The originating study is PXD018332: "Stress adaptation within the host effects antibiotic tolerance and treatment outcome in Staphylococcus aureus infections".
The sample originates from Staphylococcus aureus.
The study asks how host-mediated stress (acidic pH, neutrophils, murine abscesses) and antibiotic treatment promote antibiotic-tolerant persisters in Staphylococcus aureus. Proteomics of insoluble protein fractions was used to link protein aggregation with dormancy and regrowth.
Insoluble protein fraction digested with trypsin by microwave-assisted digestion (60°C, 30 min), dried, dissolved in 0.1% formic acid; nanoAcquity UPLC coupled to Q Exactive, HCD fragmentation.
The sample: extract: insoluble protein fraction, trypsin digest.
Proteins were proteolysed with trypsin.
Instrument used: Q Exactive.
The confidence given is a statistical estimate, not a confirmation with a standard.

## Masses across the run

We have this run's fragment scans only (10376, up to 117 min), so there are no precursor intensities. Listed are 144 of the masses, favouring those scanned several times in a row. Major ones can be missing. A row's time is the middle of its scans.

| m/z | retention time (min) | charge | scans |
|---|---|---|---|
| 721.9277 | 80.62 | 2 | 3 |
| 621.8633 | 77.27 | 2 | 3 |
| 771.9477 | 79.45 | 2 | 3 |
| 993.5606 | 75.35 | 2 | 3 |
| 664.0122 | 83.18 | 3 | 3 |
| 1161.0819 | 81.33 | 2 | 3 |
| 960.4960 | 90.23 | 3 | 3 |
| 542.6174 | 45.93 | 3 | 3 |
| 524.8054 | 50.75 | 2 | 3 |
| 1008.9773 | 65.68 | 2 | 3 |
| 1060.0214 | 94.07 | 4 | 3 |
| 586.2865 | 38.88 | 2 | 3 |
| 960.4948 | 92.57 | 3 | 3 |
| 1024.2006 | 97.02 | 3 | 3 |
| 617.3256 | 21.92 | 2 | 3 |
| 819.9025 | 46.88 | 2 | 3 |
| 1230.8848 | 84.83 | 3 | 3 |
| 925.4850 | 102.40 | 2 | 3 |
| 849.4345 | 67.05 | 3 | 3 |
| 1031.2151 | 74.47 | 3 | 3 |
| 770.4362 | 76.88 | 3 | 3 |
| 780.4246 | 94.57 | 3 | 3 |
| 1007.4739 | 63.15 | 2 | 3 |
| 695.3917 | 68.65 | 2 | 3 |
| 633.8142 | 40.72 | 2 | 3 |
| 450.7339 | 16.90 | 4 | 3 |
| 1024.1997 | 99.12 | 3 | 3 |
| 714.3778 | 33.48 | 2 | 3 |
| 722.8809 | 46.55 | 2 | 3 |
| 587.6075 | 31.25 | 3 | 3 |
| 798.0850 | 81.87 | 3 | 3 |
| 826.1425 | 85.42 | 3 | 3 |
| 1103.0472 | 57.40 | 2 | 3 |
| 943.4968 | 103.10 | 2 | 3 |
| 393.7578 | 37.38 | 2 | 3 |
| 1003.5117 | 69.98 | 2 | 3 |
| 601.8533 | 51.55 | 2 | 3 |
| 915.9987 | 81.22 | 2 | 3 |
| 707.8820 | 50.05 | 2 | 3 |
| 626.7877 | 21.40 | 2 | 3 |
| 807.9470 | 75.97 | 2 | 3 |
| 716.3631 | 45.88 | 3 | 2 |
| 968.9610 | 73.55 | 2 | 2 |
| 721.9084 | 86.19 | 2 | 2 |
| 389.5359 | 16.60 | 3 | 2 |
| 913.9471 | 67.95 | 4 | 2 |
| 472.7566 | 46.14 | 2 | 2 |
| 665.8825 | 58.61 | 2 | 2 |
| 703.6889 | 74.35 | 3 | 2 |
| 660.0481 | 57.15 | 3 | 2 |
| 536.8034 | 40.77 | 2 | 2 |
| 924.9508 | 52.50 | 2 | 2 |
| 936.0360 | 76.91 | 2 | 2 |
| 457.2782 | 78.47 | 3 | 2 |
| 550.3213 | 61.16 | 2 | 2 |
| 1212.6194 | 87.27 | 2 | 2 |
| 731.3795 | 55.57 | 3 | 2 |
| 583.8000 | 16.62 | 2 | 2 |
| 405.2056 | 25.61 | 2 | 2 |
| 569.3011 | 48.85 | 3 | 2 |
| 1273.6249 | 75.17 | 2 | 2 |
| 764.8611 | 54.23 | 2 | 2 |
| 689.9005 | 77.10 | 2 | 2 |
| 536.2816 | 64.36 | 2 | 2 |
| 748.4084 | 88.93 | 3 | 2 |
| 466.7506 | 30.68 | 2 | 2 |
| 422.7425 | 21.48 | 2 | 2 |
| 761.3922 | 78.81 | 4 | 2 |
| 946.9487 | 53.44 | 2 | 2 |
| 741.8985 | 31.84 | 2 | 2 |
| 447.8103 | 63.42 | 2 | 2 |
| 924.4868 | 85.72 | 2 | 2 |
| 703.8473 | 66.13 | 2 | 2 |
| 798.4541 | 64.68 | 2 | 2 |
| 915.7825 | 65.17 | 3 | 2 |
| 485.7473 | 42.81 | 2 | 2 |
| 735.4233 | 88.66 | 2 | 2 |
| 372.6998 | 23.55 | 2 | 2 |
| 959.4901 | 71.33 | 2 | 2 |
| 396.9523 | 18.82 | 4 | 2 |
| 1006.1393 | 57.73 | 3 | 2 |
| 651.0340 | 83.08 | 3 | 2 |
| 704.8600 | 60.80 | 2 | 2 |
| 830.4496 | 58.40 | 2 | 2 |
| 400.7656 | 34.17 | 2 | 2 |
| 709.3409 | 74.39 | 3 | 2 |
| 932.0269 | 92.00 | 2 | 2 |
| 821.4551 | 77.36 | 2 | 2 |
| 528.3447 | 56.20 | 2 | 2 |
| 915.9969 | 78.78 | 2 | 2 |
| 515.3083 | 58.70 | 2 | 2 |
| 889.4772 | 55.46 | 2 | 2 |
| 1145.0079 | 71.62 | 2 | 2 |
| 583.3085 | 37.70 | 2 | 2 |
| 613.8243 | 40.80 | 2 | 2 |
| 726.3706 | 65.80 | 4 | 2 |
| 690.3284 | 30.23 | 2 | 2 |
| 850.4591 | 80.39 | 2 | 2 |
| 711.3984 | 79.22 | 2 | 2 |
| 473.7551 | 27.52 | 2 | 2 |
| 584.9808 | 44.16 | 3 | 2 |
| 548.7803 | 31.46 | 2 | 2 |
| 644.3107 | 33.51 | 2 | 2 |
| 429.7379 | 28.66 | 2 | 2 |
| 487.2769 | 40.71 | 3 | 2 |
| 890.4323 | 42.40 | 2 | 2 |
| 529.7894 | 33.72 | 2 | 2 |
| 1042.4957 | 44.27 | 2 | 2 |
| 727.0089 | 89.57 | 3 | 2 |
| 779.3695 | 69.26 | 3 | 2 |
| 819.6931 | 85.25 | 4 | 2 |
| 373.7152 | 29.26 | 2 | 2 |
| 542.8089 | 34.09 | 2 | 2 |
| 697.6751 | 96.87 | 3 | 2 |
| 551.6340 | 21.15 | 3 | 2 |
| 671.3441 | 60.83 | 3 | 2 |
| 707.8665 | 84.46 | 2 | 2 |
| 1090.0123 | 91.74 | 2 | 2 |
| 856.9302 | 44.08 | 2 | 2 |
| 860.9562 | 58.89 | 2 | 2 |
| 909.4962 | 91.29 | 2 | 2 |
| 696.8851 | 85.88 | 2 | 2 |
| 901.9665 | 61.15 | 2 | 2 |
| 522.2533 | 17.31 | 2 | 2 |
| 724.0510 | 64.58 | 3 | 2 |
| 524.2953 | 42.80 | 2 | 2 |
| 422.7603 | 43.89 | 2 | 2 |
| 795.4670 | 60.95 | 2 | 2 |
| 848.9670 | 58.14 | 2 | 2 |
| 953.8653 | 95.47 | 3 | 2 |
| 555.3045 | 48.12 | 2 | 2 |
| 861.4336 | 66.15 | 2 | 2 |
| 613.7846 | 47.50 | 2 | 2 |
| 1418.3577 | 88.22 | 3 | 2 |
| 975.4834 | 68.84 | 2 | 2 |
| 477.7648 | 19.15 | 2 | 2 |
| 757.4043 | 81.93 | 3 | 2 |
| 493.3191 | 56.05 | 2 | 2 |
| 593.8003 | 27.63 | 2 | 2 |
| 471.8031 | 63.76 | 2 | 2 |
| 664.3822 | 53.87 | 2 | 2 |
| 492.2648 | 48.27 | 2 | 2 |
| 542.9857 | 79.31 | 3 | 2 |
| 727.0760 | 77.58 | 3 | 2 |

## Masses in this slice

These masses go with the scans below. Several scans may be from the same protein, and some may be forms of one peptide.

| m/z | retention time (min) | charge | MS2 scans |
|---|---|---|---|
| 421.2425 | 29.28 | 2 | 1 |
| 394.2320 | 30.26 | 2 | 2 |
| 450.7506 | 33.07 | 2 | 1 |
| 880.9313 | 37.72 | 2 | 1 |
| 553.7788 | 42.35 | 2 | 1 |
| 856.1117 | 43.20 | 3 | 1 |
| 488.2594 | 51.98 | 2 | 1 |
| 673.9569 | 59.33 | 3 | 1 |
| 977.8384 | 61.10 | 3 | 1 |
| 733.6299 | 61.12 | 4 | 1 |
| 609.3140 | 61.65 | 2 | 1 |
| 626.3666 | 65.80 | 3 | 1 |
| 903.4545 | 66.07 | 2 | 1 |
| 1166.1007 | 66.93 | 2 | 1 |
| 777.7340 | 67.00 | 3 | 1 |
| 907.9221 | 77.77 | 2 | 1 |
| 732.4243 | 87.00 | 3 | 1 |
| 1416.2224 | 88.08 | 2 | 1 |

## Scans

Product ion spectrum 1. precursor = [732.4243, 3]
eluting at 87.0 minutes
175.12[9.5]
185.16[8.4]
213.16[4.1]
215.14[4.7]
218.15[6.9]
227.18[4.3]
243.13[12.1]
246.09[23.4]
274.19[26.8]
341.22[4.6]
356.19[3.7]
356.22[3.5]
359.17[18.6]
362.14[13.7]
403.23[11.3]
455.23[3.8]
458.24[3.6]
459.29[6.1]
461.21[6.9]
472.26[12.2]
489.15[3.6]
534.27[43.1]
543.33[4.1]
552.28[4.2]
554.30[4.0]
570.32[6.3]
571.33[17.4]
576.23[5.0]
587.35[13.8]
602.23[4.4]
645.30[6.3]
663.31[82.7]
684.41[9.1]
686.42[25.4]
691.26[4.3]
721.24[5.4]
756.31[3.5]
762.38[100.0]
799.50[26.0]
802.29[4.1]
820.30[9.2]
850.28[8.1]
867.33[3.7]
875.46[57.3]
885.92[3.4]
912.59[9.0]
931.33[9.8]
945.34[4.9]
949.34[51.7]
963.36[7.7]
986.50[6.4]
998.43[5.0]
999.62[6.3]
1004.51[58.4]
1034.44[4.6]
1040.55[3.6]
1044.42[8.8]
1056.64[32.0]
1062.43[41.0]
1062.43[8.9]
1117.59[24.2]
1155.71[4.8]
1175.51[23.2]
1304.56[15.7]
Putative IDs:
- MNILVIGANGGVGSLLVQQLAK (high)
From: Oxidoreductase ylbE (A0A224B1B6)
Fragment annotation: y2 at 218.15, b2 at 246.09, internal NIL at 341.22, internal VQQ at 356.19, b3 at 359.17, b4-NH3 at 455.23, y4 at 459.29, b4 at 472.26, a5 at 543.33, b5-NH3 at 554.30, y5-NH3 at 570.32, b5 at 571.33, y5 at 587.35, b6 at 684.41, y6 at 686.42, y7 at 799.50, y8 at 912.59, y9 at 999.62, b11 at 1040.55, y10 at 1056.64, y11 at 1155.71

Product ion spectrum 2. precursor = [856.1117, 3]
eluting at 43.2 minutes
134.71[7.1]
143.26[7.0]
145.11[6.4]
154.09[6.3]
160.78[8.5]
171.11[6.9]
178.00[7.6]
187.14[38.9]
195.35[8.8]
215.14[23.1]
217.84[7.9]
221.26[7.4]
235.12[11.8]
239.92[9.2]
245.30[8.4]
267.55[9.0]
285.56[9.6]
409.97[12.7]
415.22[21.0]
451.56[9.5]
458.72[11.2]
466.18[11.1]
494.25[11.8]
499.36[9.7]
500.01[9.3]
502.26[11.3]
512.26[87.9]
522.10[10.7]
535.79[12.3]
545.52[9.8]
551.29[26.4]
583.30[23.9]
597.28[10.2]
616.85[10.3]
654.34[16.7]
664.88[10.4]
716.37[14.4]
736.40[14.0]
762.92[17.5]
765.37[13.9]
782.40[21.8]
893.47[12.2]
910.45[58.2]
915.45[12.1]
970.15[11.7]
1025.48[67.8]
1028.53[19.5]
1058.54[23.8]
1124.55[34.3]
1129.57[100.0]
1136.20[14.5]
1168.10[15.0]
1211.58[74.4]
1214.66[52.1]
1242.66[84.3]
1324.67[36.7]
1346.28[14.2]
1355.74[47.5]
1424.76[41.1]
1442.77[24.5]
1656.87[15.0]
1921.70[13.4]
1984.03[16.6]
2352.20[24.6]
Putative IDs:
- TIAEIAHQHGAIISVDGAQAAPHMK (high)
From: Probable cysteine desulfurase (csd, P63518)
Fragment annotation: a2 at 187.14, b2 at 215.14, internal PH at 235.12, b4 at 415.22, y4-H2O at 494.25, y4 at 512.26, y5 at 583.30, y12-H2O++ at 597.28, y6 at 654.34, b7 at 736.40, b15-NH3++ at 762.92, y7-NH3 at 765.37, y7 at 782.40, y9 at 910.45, y10 at 1025.48, b10 at 1058.54, y11 at 1124.55, b11 at 1129.57, y12 at 1211.58, a12 at 1214.66, b12 at 1242.66, y13 at 1324.67, b13 at 1355.74, b14-H2O at 1424.76, b14 at 1442.77, b16 at 1656.87, b20 at 1984.03, y23 at 2352.20

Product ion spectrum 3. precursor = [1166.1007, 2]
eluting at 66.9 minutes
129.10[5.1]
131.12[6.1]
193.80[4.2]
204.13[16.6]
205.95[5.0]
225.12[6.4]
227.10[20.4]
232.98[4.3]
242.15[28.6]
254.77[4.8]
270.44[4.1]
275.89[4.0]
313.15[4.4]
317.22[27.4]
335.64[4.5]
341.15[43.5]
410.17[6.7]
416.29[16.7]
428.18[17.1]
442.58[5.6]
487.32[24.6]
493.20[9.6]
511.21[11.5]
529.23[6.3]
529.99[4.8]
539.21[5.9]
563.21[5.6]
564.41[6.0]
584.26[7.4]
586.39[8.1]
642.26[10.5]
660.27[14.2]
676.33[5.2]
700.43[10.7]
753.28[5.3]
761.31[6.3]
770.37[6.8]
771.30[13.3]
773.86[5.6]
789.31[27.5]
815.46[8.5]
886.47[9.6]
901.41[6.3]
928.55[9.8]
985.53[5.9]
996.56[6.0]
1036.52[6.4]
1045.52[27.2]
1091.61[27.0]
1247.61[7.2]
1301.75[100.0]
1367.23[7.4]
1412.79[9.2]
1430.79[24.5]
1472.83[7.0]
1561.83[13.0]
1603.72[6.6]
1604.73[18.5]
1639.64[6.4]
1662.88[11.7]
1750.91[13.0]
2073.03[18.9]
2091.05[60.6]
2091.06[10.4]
Putative IDs:
- LQPENSTMEPIYLDNVAVIGK (high)
From: LexA repressor (lexA, P65819)
Fragment annotation: y1-H2O at 129.10, y2 at 204.13, b2-NH3 at 225.12, internal PE at 227.10, b2 at 242.15, y3 at 317.22, internal PEN at 341.15, y4 at 416.29, internal PENS at 428.18, y5 at 487.32, internal PENST at 529.23, y6 at 586.39, internal PENSTM at 660.27, y7 at 700.43, b7 at 770.37, y8 at 815.46, b8 at 901.41, y9 at 928.55, y19-H2O++ at 1036.52, y19++ at 1045.52, y10 at 1091.61, y12 at 1301.75, y13-H2O at 1412.79, y13 at 1430.79, y14 at 1561.83, y15 at 1662.88, y19-NH3 at 2073.03

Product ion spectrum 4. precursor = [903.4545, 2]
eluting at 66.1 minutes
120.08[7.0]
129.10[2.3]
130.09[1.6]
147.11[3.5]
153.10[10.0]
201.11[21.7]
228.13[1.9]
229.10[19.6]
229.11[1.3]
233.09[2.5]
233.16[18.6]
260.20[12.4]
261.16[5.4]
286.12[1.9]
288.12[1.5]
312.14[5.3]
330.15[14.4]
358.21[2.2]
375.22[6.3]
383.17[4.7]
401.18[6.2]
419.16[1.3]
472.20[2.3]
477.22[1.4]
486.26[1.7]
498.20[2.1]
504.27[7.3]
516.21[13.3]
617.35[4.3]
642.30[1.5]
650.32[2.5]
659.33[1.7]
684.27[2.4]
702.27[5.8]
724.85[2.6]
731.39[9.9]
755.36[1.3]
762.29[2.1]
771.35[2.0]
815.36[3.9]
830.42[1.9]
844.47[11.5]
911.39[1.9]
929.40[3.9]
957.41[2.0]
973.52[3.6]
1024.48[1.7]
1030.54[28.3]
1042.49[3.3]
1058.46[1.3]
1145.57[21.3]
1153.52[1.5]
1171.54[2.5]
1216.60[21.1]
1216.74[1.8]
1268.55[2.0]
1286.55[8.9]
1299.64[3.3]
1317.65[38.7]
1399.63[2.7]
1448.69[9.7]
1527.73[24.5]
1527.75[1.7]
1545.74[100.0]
Putative IDs:
- FIPMTADGELNIEDIK (high)
From: Probable cysteine desulfurase (csd, P63518)
Fragment annotation: immonium F at 120.08, y1-H2O at 129.10, y1-NH3 at 130.09, y1 at 147.11, internal PM-CO at 201.11, internal LN at 228.13, internal PM at 229.10, internal MT at 233.09, a2 at 233.16, y2 at 260.20, b2 at 261.16, internal TAD at 288.12, internal PMT-H2O at 312.14, internal PMT at 330.15, b3 at 358.21, y3 at 375.22, internal PMTA at 401.18, internal MTAD at 419.16, internal NIED at 472.20, y4-H2O at 486.26, y4 at 504.27, internal PMTAD at 516.21, y5 at 617.35, y12-H2O++ at 650.32, y12++ at 659.33, y13++ at 724.85, y6 at 731.39, y7 at 844.47, y8 at 973.52, y9 at 1030.54, y10 at 1145.57, b11-H2O at 1171.54, y11 at 1216.60, y12-H2O at 1299.64, y12 at 1317.65, y13 at 1448.69, y14-H2O at 1527.73, y14 at 1545.74

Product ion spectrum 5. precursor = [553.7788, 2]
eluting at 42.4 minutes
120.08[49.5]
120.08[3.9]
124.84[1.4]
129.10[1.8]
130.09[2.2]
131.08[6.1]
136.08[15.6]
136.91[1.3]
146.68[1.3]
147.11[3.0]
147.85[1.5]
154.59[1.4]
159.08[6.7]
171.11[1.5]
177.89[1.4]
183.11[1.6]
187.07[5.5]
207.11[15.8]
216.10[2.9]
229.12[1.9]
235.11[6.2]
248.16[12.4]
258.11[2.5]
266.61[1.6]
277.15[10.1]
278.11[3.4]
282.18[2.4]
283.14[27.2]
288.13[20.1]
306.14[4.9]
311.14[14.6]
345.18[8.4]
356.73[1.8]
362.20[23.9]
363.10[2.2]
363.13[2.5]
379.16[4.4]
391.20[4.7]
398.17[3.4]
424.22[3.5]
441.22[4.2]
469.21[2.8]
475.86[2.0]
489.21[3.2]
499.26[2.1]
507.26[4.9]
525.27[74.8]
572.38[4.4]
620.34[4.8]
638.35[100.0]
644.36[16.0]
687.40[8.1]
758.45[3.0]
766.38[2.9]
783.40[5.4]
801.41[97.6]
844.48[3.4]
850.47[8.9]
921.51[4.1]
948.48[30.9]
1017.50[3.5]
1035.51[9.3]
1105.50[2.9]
Putative IDs:
- ASFYIYNTK (high)
From: Probable cysteine desulfurase (csd, P63518)
Fragment annotation: immonium F at 120.08, y1-H2O at 129.10, y1-NH3 at 130.09, a2 at 131.08, immonium Y at 136.08, y1 at 147.11, b2 at 159.08, internal SF-CO at 207.11, internal NT at 216.10, internal SF at 235.11, y2 at 248.16, internal YI at 277.15, internal YN at 278.11, internal FY-CO at 283.14, b3-H2O at 288.13, b3 at 306.14, internal FY at 311.14, y3-NH3 at 345.18, y3 at 362.20, internal YNT at 379.16, internal IYN at 391.20, internal SFY at 398.17, internal FYI at 424.22, a4 at 441.22, b4 at 469.21, y4-H2O at 507.26, y4 at 525.27, y5-H2O at 620.34, y5 at 638.35, y6-H2O at 783.40, y6 at 801.41, y7 at 948.48, y8-H2O at 1017.50, y8 at 1035.51
Apparently also in the isolation window: DAAYDIIQAK, 2+, precursor 554.29. Ions: b2 at 187.07, b3 at 258.11, y5 at 572.38, y6 at 687.40, y7 at 850.47, y8 at 921.51

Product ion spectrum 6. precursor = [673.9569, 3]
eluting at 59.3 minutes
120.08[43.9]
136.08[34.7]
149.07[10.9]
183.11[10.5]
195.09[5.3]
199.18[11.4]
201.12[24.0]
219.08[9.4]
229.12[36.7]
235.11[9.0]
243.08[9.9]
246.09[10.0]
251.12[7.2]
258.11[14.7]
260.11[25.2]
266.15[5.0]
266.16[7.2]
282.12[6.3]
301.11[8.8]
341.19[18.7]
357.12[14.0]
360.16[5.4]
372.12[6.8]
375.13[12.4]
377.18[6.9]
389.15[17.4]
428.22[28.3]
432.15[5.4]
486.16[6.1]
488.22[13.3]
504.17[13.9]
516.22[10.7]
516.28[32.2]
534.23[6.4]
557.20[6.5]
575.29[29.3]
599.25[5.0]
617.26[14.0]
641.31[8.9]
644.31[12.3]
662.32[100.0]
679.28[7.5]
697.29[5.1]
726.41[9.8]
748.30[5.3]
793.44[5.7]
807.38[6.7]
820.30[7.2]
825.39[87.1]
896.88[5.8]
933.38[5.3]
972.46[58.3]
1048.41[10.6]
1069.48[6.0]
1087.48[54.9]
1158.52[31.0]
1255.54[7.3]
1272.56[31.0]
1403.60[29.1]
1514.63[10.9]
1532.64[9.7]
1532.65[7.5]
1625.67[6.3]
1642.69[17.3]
Putative IDs:
- LDMQEMNADFYSFSGHK (high)
From: Probable cysteine desulfurase (csd, P63518)
Fragment annotation: immonium F at 120.08, immonium Y at 136.08, internal GH at 195.09, a2 at 201.12, b2 at 229.12, internal SF at 235.11, internal MN at 246.09, internal QE at 258.11, internal MQ at 260.11, y2-H2O at 266.16, internal SGH at 282.12, internal NAD at 301.11, y3 at 341.19, b3 at 360.16, internal DMQ at 375.13, internal MQE at 389.15, y4 at 428.22, internal MNAD at 432.15, b4 at 488.22, internal DMQE at 504.17, y5 at 575.29, b5-H2O at 599.25, b5 at 617.26, y6-H2O at 644.31, y6 at 662.32, b6 at 748.30, y7-H2O at 807.38, y7 at 825.39, b8 at 933.38, y8 at 972.46, b9 at 1048.41, y9-H2O at 1069.48, y9 at 1087.48, y10 at 1158.52, y11-NH3 at 1255.54, y11 at 1272.56, y12 at 1403.60, y13-H2O at 1514.63, y13 at 1532.65, y14-H2O at 1642.69

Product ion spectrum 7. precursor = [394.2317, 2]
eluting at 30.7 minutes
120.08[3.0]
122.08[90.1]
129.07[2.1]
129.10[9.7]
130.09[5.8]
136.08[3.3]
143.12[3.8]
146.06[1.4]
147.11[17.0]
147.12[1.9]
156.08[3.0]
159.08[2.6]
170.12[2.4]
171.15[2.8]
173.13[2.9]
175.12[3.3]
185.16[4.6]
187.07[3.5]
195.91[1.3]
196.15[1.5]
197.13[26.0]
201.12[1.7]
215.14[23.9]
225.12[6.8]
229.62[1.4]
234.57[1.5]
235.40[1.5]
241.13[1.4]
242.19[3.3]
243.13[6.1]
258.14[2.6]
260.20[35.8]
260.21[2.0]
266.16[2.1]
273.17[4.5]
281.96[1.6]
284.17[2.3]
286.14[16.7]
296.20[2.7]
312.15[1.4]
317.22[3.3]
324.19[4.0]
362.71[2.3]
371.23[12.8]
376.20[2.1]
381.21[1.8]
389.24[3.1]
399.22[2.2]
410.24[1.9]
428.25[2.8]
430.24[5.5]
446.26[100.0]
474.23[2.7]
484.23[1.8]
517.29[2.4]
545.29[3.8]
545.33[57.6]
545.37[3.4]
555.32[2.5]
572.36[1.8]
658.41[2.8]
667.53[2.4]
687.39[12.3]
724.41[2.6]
Putative IDs:
- ELVGEIK (high)
From: Iron-sulfur cluster carrier protein (GO941_11320, A0A6B0CL44)
Fragment annotation: y1-H2O at 129.10, y1-NH3 at 130.09, y1 at 147.11, internal GE-CO at 159.08, internal GE at 187.07, a2 at 215.14, b2-H2O at 225.12, y2-H2O at 242.19, b2 at 243.13, y2 at 260.20, y5++ at 273.17, internal VGE at 286.14, b3-H2O at 324.19, y3-H2O at 371.23, b4-H2O at 381.21, y3 at 389.24, b4 at 399.22, y4-H2O at 428.25, y4 at 446.26, y5 at 545.33, y6 at 658.41

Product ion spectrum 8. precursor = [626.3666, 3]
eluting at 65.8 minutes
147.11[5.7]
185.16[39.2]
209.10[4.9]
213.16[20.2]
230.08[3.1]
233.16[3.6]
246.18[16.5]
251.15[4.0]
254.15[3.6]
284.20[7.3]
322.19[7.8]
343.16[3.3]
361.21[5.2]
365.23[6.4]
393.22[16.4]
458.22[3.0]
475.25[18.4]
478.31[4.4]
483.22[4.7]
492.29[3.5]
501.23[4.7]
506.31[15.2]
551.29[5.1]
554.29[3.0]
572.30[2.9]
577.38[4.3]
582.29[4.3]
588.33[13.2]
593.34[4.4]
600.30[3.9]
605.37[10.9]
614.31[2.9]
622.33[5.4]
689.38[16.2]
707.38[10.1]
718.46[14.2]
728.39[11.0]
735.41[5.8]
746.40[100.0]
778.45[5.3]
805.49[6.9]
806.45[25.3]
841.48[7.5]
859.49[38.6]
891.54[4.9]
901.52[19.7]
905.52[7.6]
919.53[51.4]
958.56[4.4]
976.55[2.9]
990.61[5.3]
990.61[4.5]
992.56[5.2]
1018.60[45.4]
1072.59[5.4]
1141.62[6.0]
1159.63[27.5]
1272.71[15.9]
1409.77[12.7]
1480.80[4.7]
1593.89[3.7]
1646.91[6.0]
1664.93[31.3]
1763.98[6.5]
Putative IDs:
- IVAIAHISNVLGTINDVK (high)
From: Probable cysteine desulfurase (csd, P63518)
Fragment annotation: y1 at 147.11, a2 at 185.16, internal AH at 209.10, b2 at 213.16, internal ND at 230.08, y2 at 246.18, internal HI at 251.15, b3 at 284.20, internal IAH at 322.19, internal IND at 343.16, y3 at 361.21, internal AIAH at 393.22, y4-NH3 at 458.22, y4 at 475.25, a6 at 577.38, y5 at 588.33, b6 at 605.37, y6 at 689.38, b7 at 718.46, y7-H2O at 728.39, y7 at 746.40, b8 at 805.49, y8-H2O at 841.48, y8 at 859.49, a9 at 891.54, b9-H2O at 901.52, b9 at 919.53, y9 at 958.56, a10 at 990.61, b10 at 1018.60, y10 at 1072.59, y11-H2O at 1141.62, y11 at 1159.63, y12 at 1272.71, y13 at 1409.77, y14 at 1480.80, y15 at 1593.89, y16-H2O at 1646.91, y16 at 1664.93, y17 at 1763.98

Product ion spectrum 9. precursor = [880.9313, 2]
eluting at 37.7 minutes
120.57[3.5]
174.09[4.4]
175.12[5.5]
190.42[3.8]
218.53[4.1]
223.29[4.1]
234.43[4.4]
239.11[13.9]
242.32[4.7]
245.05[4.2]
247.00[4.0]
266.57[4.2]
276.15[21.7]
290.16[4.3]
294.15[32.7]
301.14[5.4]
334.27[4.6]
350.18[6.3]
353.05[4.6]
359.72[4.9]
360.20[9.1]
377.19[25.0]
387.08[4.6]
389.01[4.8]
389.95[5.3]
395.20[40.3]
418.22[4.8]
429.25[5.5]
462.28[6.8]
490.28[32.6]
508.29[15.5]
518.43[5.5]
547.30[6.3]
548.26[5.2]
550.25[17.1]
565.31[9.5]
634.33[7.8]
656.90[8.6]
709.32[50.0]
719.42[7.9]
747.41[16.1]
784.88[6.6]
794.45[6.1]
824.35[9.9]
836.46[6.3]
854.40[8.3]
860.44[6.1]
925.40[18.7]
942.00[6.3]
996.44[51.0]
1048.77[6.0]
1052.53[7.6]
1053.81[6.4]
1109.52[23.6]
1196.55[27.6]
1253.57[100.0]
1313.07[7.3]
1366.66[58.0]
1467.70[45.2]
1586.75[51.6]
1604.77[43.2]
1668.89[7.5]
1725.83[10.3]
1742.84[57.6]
Putative IDs:
- GVHTLGSLATDGYENAR (high)
From: Probable cysteine desulfurase (csd, P63518)
Fragment annotation: y1 at 175.12, internal HT at 239.11, b3-H2O at 276.15, b3 at 294.15, y3 at 360.20, b4-H2O at 377.19, b4 at 395.20, b5-H2O at 490.28, b5 at 508.29, b6-H2O at 547.30, b6 at 565.31, b7-H2O at 634.33, y6 at 709.32, b8-H2O at 747.41, y7 at 824.35, b9 at 836.46, y8 at 925.40, y9 at 996.44, b11 at 1052.53, y10 at 1109.52, y11 at 1196.55, y12 at 1253.57, y13 at 1366.66, y14 at 1467.70, b16 at 1586.75, y15 at 1604.77

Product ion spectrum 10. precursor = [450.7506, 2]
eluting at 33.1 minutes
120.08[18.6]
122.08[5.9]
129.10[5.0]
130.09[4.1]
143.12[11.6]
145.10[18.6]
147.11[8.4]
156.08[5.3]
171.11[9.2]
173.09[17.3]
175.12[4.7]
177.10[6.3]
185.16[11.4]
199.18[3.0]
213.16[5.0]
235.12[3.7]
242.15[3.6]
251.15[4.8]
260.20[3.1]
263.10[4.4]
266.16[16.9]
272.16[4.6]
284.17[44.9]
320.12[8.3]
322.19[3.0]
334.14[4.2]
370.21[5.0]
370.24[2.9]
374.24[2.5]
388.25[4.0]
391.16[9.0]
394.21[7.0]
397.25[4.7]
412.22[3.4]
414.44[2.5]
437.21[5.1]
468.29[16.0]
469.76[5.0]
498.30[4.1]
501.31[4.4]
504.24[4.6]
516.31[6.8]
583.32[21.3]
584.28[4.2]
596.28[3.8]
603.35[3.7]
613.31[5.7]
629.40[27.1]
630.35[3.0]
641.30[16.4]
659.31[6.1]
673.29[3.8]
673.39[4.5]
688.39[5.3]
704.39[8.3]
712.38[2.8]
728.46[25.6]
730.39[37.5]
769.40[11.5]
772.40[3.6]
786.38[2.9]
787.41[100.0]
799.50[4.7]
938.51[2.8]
Putative IDs:
- IGFDAIHK (high)
From: Probable cysteine desulfurase (csd, P63518)
Fragment annotation: immonium F at 120.08, y1-H2O at 129.10, y1-NH3 at 130.09, a2 at 143.12, y1 at 147.11, b2 at 171.11, internal IH at 251.15, internal FD at 263.10, y2-H2O at 266.16, y2 at 284.17, internal GFD at 320.12, internal AIH at 322.19, internal FDA at 334.14, internal GFDA at 391.16, y7++ at 394.21, y3 at 397.25, internal DAIH at 437.21, y4 at 468.29, b5 at 504.24, y5 at 583.32, y6-H2O at 712.38, y6 at 730.39, y7-H2O at 769.40, y7 at 787.41
Apparently also in the isolation window: TAVLQQLK, 2+, precursor 450.78. Ions: b2 at 173.09, y2 at 260.20, b3 at 272.16, y3 at 388.25, y4 at 516.31, y5 at 629.40, y6 at 728.46, y7 at 799.50

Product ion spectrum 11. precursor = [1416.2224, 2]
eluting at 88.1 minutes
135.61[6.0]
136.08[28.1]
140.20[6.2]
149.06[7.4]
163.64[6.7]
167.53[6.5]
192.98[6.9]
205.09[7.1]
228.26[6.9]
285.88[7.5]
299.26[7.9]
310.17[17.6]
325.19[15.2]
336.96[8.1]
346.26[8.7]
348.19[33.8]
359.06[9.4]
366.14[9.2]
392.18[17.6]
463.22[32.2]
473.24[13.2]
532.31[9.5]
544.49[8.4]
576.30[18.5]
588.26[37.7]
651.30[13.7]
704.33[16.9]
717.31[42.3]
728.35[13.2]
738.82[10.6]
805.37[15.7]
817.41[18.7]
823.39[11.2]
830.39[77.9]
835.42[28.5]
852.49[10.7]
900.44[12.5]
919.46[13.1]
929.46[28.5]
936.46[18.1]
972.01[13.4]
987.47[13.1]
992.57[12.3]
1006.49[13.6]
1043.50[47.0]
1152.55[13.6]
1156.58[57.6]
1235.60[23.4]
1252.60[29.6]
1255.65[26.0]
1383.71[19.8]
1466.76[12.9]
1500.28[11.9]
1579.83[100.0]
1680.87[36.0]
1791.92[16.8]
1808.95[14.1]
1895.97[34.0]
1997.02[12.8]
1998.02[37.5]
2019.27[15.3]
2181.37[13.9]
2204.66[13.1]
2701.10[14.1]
Putative IDs:
- LAYLDSTATSQTPVQVLNVLEDYYK (high)
From: a variant or close relative of Probable cysteine desulfurase (csd, P63518)
Fragment annotation: immonium Y at 136.08, y2 at 310.17, internal PVQ at 325.19, b3 at 348.19, internal YLD at 392.18, internal AYLD at 463.22, y3 at 473.24, b5 at 576.30, y4 at 588.26, y5 at 717.31, b8-H2O at 817.41, y6 at 830.39, b8 at 835.42, y7 at 929.46, b9 at 936.46, y8 at 1043.50, y9 at 1156.58, b12-NH3 at 1235.60, b12 at 1252.60, y10 at 1255.65, y11 at 1383.71, y13 at 1579.83, y14 at 1680.87, y15-NH3 at 1791.92, y15 at 1808.95, y16 at 1895.97, y17 at 1997.02

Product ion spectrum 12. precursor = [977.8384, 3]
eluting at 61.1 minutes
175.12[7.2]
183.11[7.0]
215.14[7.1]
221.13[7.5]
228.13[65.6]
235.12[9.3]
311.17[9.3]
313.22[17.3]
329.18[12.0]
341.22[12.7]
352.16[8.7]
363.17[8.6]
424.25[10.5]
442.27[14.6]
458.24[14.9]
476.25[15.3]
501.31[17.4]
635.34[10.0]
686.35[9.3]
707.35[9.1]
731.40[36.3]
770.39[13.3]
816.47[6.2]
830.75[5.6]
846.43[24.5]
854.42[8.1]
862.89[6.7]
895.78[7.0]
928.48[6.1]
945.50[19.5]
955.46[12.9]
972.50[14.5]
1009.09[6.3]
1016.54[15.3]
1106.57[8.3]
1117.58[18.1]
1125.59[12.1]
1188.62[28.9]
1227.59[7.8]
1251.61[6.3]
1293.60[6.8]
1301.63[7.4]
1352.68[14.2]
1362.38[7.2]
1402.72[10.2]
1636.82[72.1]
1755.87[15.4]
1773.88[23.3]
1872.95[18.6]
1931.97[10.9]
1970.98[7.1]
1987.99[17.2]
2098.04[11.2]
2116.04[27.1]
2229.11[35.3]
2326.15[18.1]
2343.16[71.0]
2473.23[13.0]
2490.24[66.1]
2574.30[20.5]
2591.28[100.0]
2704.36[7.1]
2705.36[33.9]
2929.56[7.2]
Putative IDs:
- AGVITFNLQDVHPHDVATAVDTEGVAVR (high)
From: Probable cysteine desulfurase (csd, P63518)
Fragment annotation: y1 at 175.12, internal IT at 215.14, b3 at 228.13, internal HP at 235.12, a4 at 313.22, b4 at 341.22, internal DVH at 352.16, internal TFN at 363.17, b5-H2O at 424.25, b5 at 442.27, internal ITFN at 476.25, y5 at 501.31, y13-H2O++ at 635.34, b7-NH3 at 686.35, y7 at 731.40, y15++ at 770.39, b8 at 816.47, y8 at 846.43, y9-NH3 at 928.48, y9 at 945.50, y10 at 1016.54, y11 at 1117.58, y12 at 1188.62, y25++ at 1352.68, y14 at 1402.72, y16 at 1636.82, y17-H2O at 1755.87, y17 at 1773.88, y18 at 1872.95, y19 at 1987.99, y20-H2O at 2098.04, y20 at 2116.04, y21 at 2229.11, y22-NH3 at 2326.15, y22 at 2343.16, y23-NH3 at 2473.23, y23 at 2490.24, y24 at 2591.28, y25 at 2704.36

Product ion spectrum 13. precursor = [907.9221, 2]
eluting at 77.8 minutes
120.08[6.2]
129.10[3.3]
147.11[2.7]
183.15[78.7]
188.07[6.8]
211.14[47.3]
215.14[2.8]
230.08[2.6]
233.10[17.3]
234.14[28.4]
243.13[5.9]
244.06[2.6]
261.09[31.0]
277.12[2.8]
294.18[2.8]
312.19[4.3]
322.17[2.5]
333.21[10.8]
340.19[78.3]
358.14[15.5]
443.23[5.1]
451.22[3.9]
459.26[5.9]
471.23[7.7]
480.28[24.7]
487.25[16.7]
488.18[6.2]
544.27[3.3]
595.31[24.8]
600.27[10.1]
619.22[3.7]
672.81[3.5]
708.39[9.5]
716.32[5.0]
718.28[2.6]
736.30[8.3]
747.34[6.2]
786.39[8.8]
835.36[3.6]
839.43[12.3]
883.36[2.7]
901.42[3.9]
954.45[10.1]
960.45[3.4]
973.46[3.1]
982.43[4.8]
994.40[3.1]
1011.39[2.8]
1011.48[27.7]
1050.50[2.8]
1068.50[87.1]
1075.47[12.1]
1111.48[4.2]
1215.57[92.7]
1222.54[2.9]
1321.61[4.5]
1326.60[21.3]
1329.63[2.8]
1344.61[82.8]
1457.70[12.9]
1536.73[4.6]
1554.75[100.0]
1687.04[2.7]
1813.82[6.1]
Putative IDs:
- MEPIEFGGDMIDFVSK (high)
From: Probable cysteine desulfurase (csd, P63518)
Fragment annotation: immonium F at 120.08, y1-H2O at 129.10, y1 at 147.11, internal PI-CO at 183.15, internal PI at 211.14, internal IE-CO at 215.14, internal GGD at 230.08, a2 at 233.10, y2 at 234.14, internal IE at 243.13, b2 at 261.09, internal EF at 277.12, internal EPI-H2O at 322.17, y3 at 333.21, internal EPI at 340.19, b3 at 358.14, a4 at 443.23, b4 at 471.23, y4 at 480.28, internal PIEF at 487.25, internal PIEFG at 544.27, y5 at 595.31, b5 at 600.27, y12++ at 672.81, y6 at 708.39, b6 at 747.34, y7 at 839.43, y8 at 954.45, y9 at 1011.48, y10-H2O at 1050.50, y10 at 1068.50, y11 at 1215.57, y12-H2O at 1326.60, y12 at 1344.61, y13 at 1457.70, y14-H2O at 1536.73, y14 at 1554.75

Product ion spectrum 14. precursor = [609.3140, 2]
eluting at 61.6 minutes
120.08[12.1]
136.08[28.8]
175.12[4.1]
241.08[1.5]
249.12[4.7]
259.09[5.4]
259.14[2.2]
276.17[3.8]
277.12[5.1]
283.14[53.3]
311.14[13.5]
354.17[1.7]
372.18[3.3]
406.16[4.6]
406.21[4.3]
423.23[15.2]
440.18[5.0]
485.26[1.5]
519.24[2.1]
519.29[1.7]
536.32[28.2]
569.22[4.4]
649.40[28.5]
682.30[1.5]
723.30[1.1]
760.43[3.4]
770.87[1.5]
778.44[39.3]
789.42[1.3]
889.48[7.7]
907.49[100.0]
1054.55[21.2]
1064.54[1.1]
Putative IDs:
- YFEEIIFTR (high)
From: Probable cysteine desulfurase (csd, P63518)
Fragment annotation: immonium F at 120.08, immonium Y at 136.08, y1 at 175.12, internal EE-H2O at 241.08, internal FT at 249.12, internal EE at 259.09, y2-NH3 at 259.14, y2 at 276.17, internal FE at 277.12, a2 at 283.14, b2 at 311.14, internal EEI-H2O at 354.17, internal EEI at 372.18, internal FEE at 406.16, y3-NH3 at 406.21, y3 at 423.23, b3 at 440.18, internal EEII at 485.26, internal FEEI at 519.24, y4-NH3 at 519.29, y4 at 536.32, b4 at 569.22, y5 at 649.40, b5 at 682.30, y6-H2O at 760.43, y6 at 778.44, y7-H2O at 889.48, y7 at 907.49, y8 at 1054.55

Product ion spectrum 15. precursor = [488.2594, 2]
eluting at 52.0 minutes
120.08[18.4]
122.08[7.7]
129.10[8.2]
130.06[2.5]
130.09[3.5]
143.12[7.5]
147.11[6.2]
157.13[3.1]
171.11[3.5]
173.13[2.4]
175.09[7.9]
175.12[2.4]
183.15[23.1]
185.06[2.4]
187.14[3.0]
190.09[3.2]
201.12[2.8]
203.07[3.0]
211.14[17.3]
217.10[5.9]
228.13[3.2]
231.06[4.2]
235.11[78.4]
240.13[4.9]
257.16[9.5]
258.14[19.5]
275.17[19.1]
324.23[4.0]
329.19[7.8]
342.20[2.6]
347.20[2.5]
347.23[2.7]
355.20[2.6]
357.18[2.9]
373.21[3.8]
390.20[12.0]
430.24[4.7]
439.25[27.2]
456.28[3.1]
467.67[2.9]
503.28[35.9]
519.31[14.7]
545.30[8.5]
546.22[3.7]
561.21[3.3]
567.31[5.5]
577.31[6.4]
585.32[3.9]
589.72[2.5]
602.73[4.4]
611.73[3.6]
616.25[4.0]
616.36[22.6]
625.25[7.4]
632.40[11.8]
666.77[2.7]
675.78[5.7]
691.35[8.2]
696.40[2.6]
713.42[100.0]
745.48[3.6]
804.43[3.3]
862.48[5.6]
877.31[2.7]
Putative IDs:
- DFPILDQK (high)
From: Probable cysteine desulfurase (csd, P63518)
Fragment annotation: immonium F at 120.08, y1-H2O at 129.10, y1-NH3 at 130.09, y1 at 147.11, internal PI-CO at 183.15, internal PI at 211.14, a2 at 235.11, y2-H2O at 257.16, y2-NH3 at 258.14, y2 at 275.17, internal PIL at 324.23, internal ILD at 342.20, internal LDQ at 357.18, y3 at 390.20, internal PILD at 439.25, y4 at 503.28, internal PILDQ at 567.31, y5 at 616.36, y6-NH3 at 696.40, y6 at 713.42
Apparently also in the isolation window: DDLITALSK, 2+, precursor 488.27. Ions: b2 at 231.06, y3 at 347.23, y5 at 519.31, y6 at 632.40, y7 at 745.48

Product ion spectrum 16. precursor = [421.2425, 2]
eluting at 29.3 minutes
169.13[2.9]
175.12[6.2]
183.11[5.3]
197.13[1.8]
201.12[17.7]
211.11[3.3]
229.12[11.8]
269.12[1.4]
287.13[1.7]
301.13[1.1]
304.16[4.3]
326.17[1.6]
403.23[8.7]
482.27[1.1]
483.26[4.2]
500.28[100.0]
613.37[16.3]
Putative IDs:
- EVIPVER (high)
From: Iron-sulfur cluster carrier protein (GO941_11320, A0A6B0CL44)
Fragment annotation: internal PV-CO at 169.13, y1 at 175.12, internal PV at 197.13, a2 at 201.12, b2-H2O at 211.11, b2 at 229.12, y2-NH3 at 287.13, y2 at 304.16, internal PVE at 326.17, y3 at 403.23, y4-H2O at 482.27, y4-NH3 at 483.26, y4 at 500.28, y5 at 613.37

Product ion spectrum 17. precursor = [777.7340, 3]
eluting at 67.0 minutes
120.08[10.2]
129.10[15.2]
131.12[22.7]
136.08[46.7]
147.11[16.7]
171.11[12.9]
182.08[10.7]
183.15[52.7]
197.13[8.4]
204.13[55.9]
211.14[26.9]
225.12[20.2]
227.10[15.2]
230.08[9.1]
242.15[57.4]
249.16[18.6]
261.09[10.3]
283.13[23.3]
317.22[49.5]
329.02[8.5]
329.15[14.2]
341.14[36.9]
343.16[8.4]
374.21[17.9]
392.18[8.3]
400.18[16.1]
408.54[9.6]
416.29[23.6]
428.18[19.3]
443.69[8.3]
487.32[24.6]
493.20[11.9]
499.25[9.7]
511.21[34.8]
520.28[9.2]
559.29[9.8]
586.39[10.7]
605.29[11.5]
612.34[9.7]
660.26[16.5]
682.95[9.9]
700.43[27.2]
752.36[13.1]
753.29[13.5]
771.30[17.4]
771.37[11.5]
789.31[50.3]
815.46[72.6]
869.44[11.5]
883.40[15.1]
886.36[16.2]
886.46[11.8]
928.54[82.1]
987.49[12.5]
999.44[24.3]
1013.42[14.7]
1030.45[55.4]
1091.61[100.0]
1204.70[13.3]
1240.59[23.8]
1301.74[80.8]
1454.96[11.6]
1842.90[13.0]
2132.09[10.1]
Same neutral mass as scan 3, in a different charge state and at about the same time. Recurring here: scan 3's y4, y5, y6, y7, y8, y9, y10 and y12.
Putative IDs:
- LQPENSTMEPIYLDNVAVIGK (high)
From: LexA repressor (lexA, P65819)
Fragment annotation: y1-H2O at 129.10, immonium Y at 136.08, y1 at 147.11, internal VA at 171.11, internal PI-CO at 183.15, y2 at 204.13, internal PI at 211.14, b2-NH3 at 225.12, internal PE at 227.10, internal DN at 230.08, b2 at 242.15, internal ME at 261.09, y3 at 317.22, internal DNV at 329.15, internal PEN at 341.14, internal LDN at 343.16, internal PIY at 374.21, internal YLD at 392.18, internal DNVA at 400.18, y4 at 416.29, internal PENS at 428.18, y5 at 487.32, y6 at 586.39, internal PENSTM at 660.26, y7 at 700.43, b7-H2O at 752.36, y8 at 815.46, b8-H2O at 883.40, y9 at 928.54, b9-NH3 at 1013.42, b9 at 1030.45, y10 at 1091.61, y11 at 1204.70, b11 at 1240.59, y12 at 1301.74

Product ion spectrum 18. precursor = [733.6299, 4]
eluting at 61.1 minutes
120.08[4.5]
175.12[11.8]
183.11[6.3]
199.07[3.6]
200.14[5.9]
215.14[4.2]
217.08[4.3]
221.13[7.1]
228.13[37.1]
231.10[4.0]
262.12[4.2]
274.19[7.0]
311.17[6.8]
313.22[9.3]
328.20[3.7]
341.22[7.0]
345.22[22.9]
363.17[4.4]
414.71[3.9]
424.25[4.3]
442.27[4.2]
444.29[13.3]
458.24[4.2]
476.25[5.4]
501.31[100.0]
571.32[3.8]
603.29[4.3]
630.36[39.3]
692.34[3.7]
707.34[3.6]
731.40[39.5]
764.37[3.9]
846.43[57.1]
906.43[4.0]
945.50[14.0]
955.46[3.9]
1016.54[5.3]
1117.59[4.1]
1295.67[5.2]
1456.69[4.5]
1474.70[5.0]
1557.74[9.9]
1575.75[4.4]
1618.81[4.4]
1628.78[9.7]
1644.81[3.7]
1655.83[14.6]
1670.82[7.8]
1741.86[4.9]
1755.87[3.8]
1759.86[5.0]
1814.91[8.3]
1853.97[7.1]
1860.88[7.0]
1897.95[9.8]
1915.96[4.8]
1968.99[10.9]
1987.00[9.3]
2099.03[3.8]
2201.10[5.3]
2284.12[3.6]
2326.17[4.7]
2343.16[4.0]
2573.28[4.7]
The same neutral mass as scan 12, in a different charge state and at about the same time. Shared peaks include scan 12's y1, y5, y7, y8, y9, y10, y11 and y22.
Putative IDs:
- AGVITFNLQDVHPHDVATAVDTEGVAVR (high)
From: Probable cysteine desulfurase (csd, P63518)
Fragment annotation: immonium F at 120.08, y1 at 175.12, internal DT-H2O at 199.07, a3 at 200.14, internal IT at 215.14, internal DT at 217.08, b3 at 228.13, internal TE at 231.10, internal FN at 262.12, y2 at 274.19, a4 at 313.22, y3-NH3 at 328.20, b4 at 341.22, y3 at 345.22, internal TFN at 363.17, y8-H2O++ at 414.71, b5-H2O at 424.25, b5 at 442.27, y4 at 444.29, internal ITFN at 476.25, y5 at 501.31, b6-H2O at 571.32, y6 at 630.36, y7 at 731.40, y8 at 846.43, y9 at 945.50, y10 at 1016.54, y11 at 1117.59, b12 at 1295.67, y16-H2O at 1618.81, b15 at 1644.81, y17-H2O at 1755.87, b17 at 1814.91, b18-H2O at 1897.95, b18 at 1915.96, b19-H2O at 1968.99, b19 at 1987.00, b21 at 2201.10, b22-H2O at 2284.12, y22 at 2343.16, y24-H2O at 2573.28

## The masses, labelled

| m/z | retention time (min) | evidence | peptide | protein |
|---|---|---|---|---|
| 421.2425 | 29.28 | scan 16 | EVIPVER | Iron-sulfur cluster carrier protein (A0A6B0CL44) |
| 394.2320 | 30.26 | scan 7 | ELVGEIK | Iron-sulfur cluster carrier protein (A0A6B0CL44) |
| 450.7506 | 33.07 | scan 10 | IGFDAIHK | csd |
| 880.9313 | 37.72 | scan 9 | GVHTLGSLATDGYENAR | csd |
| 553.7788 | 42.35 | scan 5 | ASFYIYNTK | csd |
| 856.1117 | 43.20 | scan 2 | TIAEIAHQHGAIISVDGAQAAPHMK | csd |
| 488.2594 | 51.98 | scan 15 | DFPILDQK | csd |
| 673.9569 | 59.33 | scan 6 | LDMQEMNADFYSFSGHK | csd |
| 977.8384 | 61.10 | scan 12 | AGVITFNLQDVHPHDVATAVDTEGVAVR | csd |
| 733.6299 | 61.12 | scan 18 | AGVITFNLQDVHPHDVATAVDTEGVAVR | csd |
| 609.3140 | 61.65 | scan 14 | YFEEIIFTR | csd |
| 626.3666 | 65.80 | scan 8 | IVAIAHISNVLGTINDVK | csd |
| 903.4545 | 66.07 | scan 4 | FIPMTADGELNIEDIK | csd |
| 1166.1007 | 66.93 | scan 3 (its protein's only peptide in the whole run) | LQPENSTMEPIYLDNVAVIGK | lexA (rests on one peptide) |
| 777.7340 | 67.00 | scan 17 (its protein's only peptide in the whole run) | LQPENSTMEPIYLDNVAVIGK | lexA (rests on one peptide) |
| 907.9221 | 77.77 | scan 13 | MEPIEFGGDMIDFVSK | csd |
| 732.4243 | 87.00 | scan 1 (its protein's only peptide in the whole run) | MNILVIGANGGVGSLLVQQLAK | Oxidoreductase ylbE (A0A224B1B6) (rests on one peptide) |
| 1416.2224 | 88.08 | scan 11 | LAYLDSTATSQTPVQVLNVLEDYYK | a variant or close relative of csd |

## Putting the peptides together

- Scans 2, 4, 5, 6, 8, 9, 10, 11, 12, 13, 14, 15 and 18: 12 peptides of Probable cysteine desulfurase (csd, P63518) or of its close relatives.
- Scans 7 and 16: 2 peptides of Iron-sulfur cluster carrier protein (GO941_11320, A0A6B0CL44). These scans cover residues 9-15 and 170-176 of its 354 residues.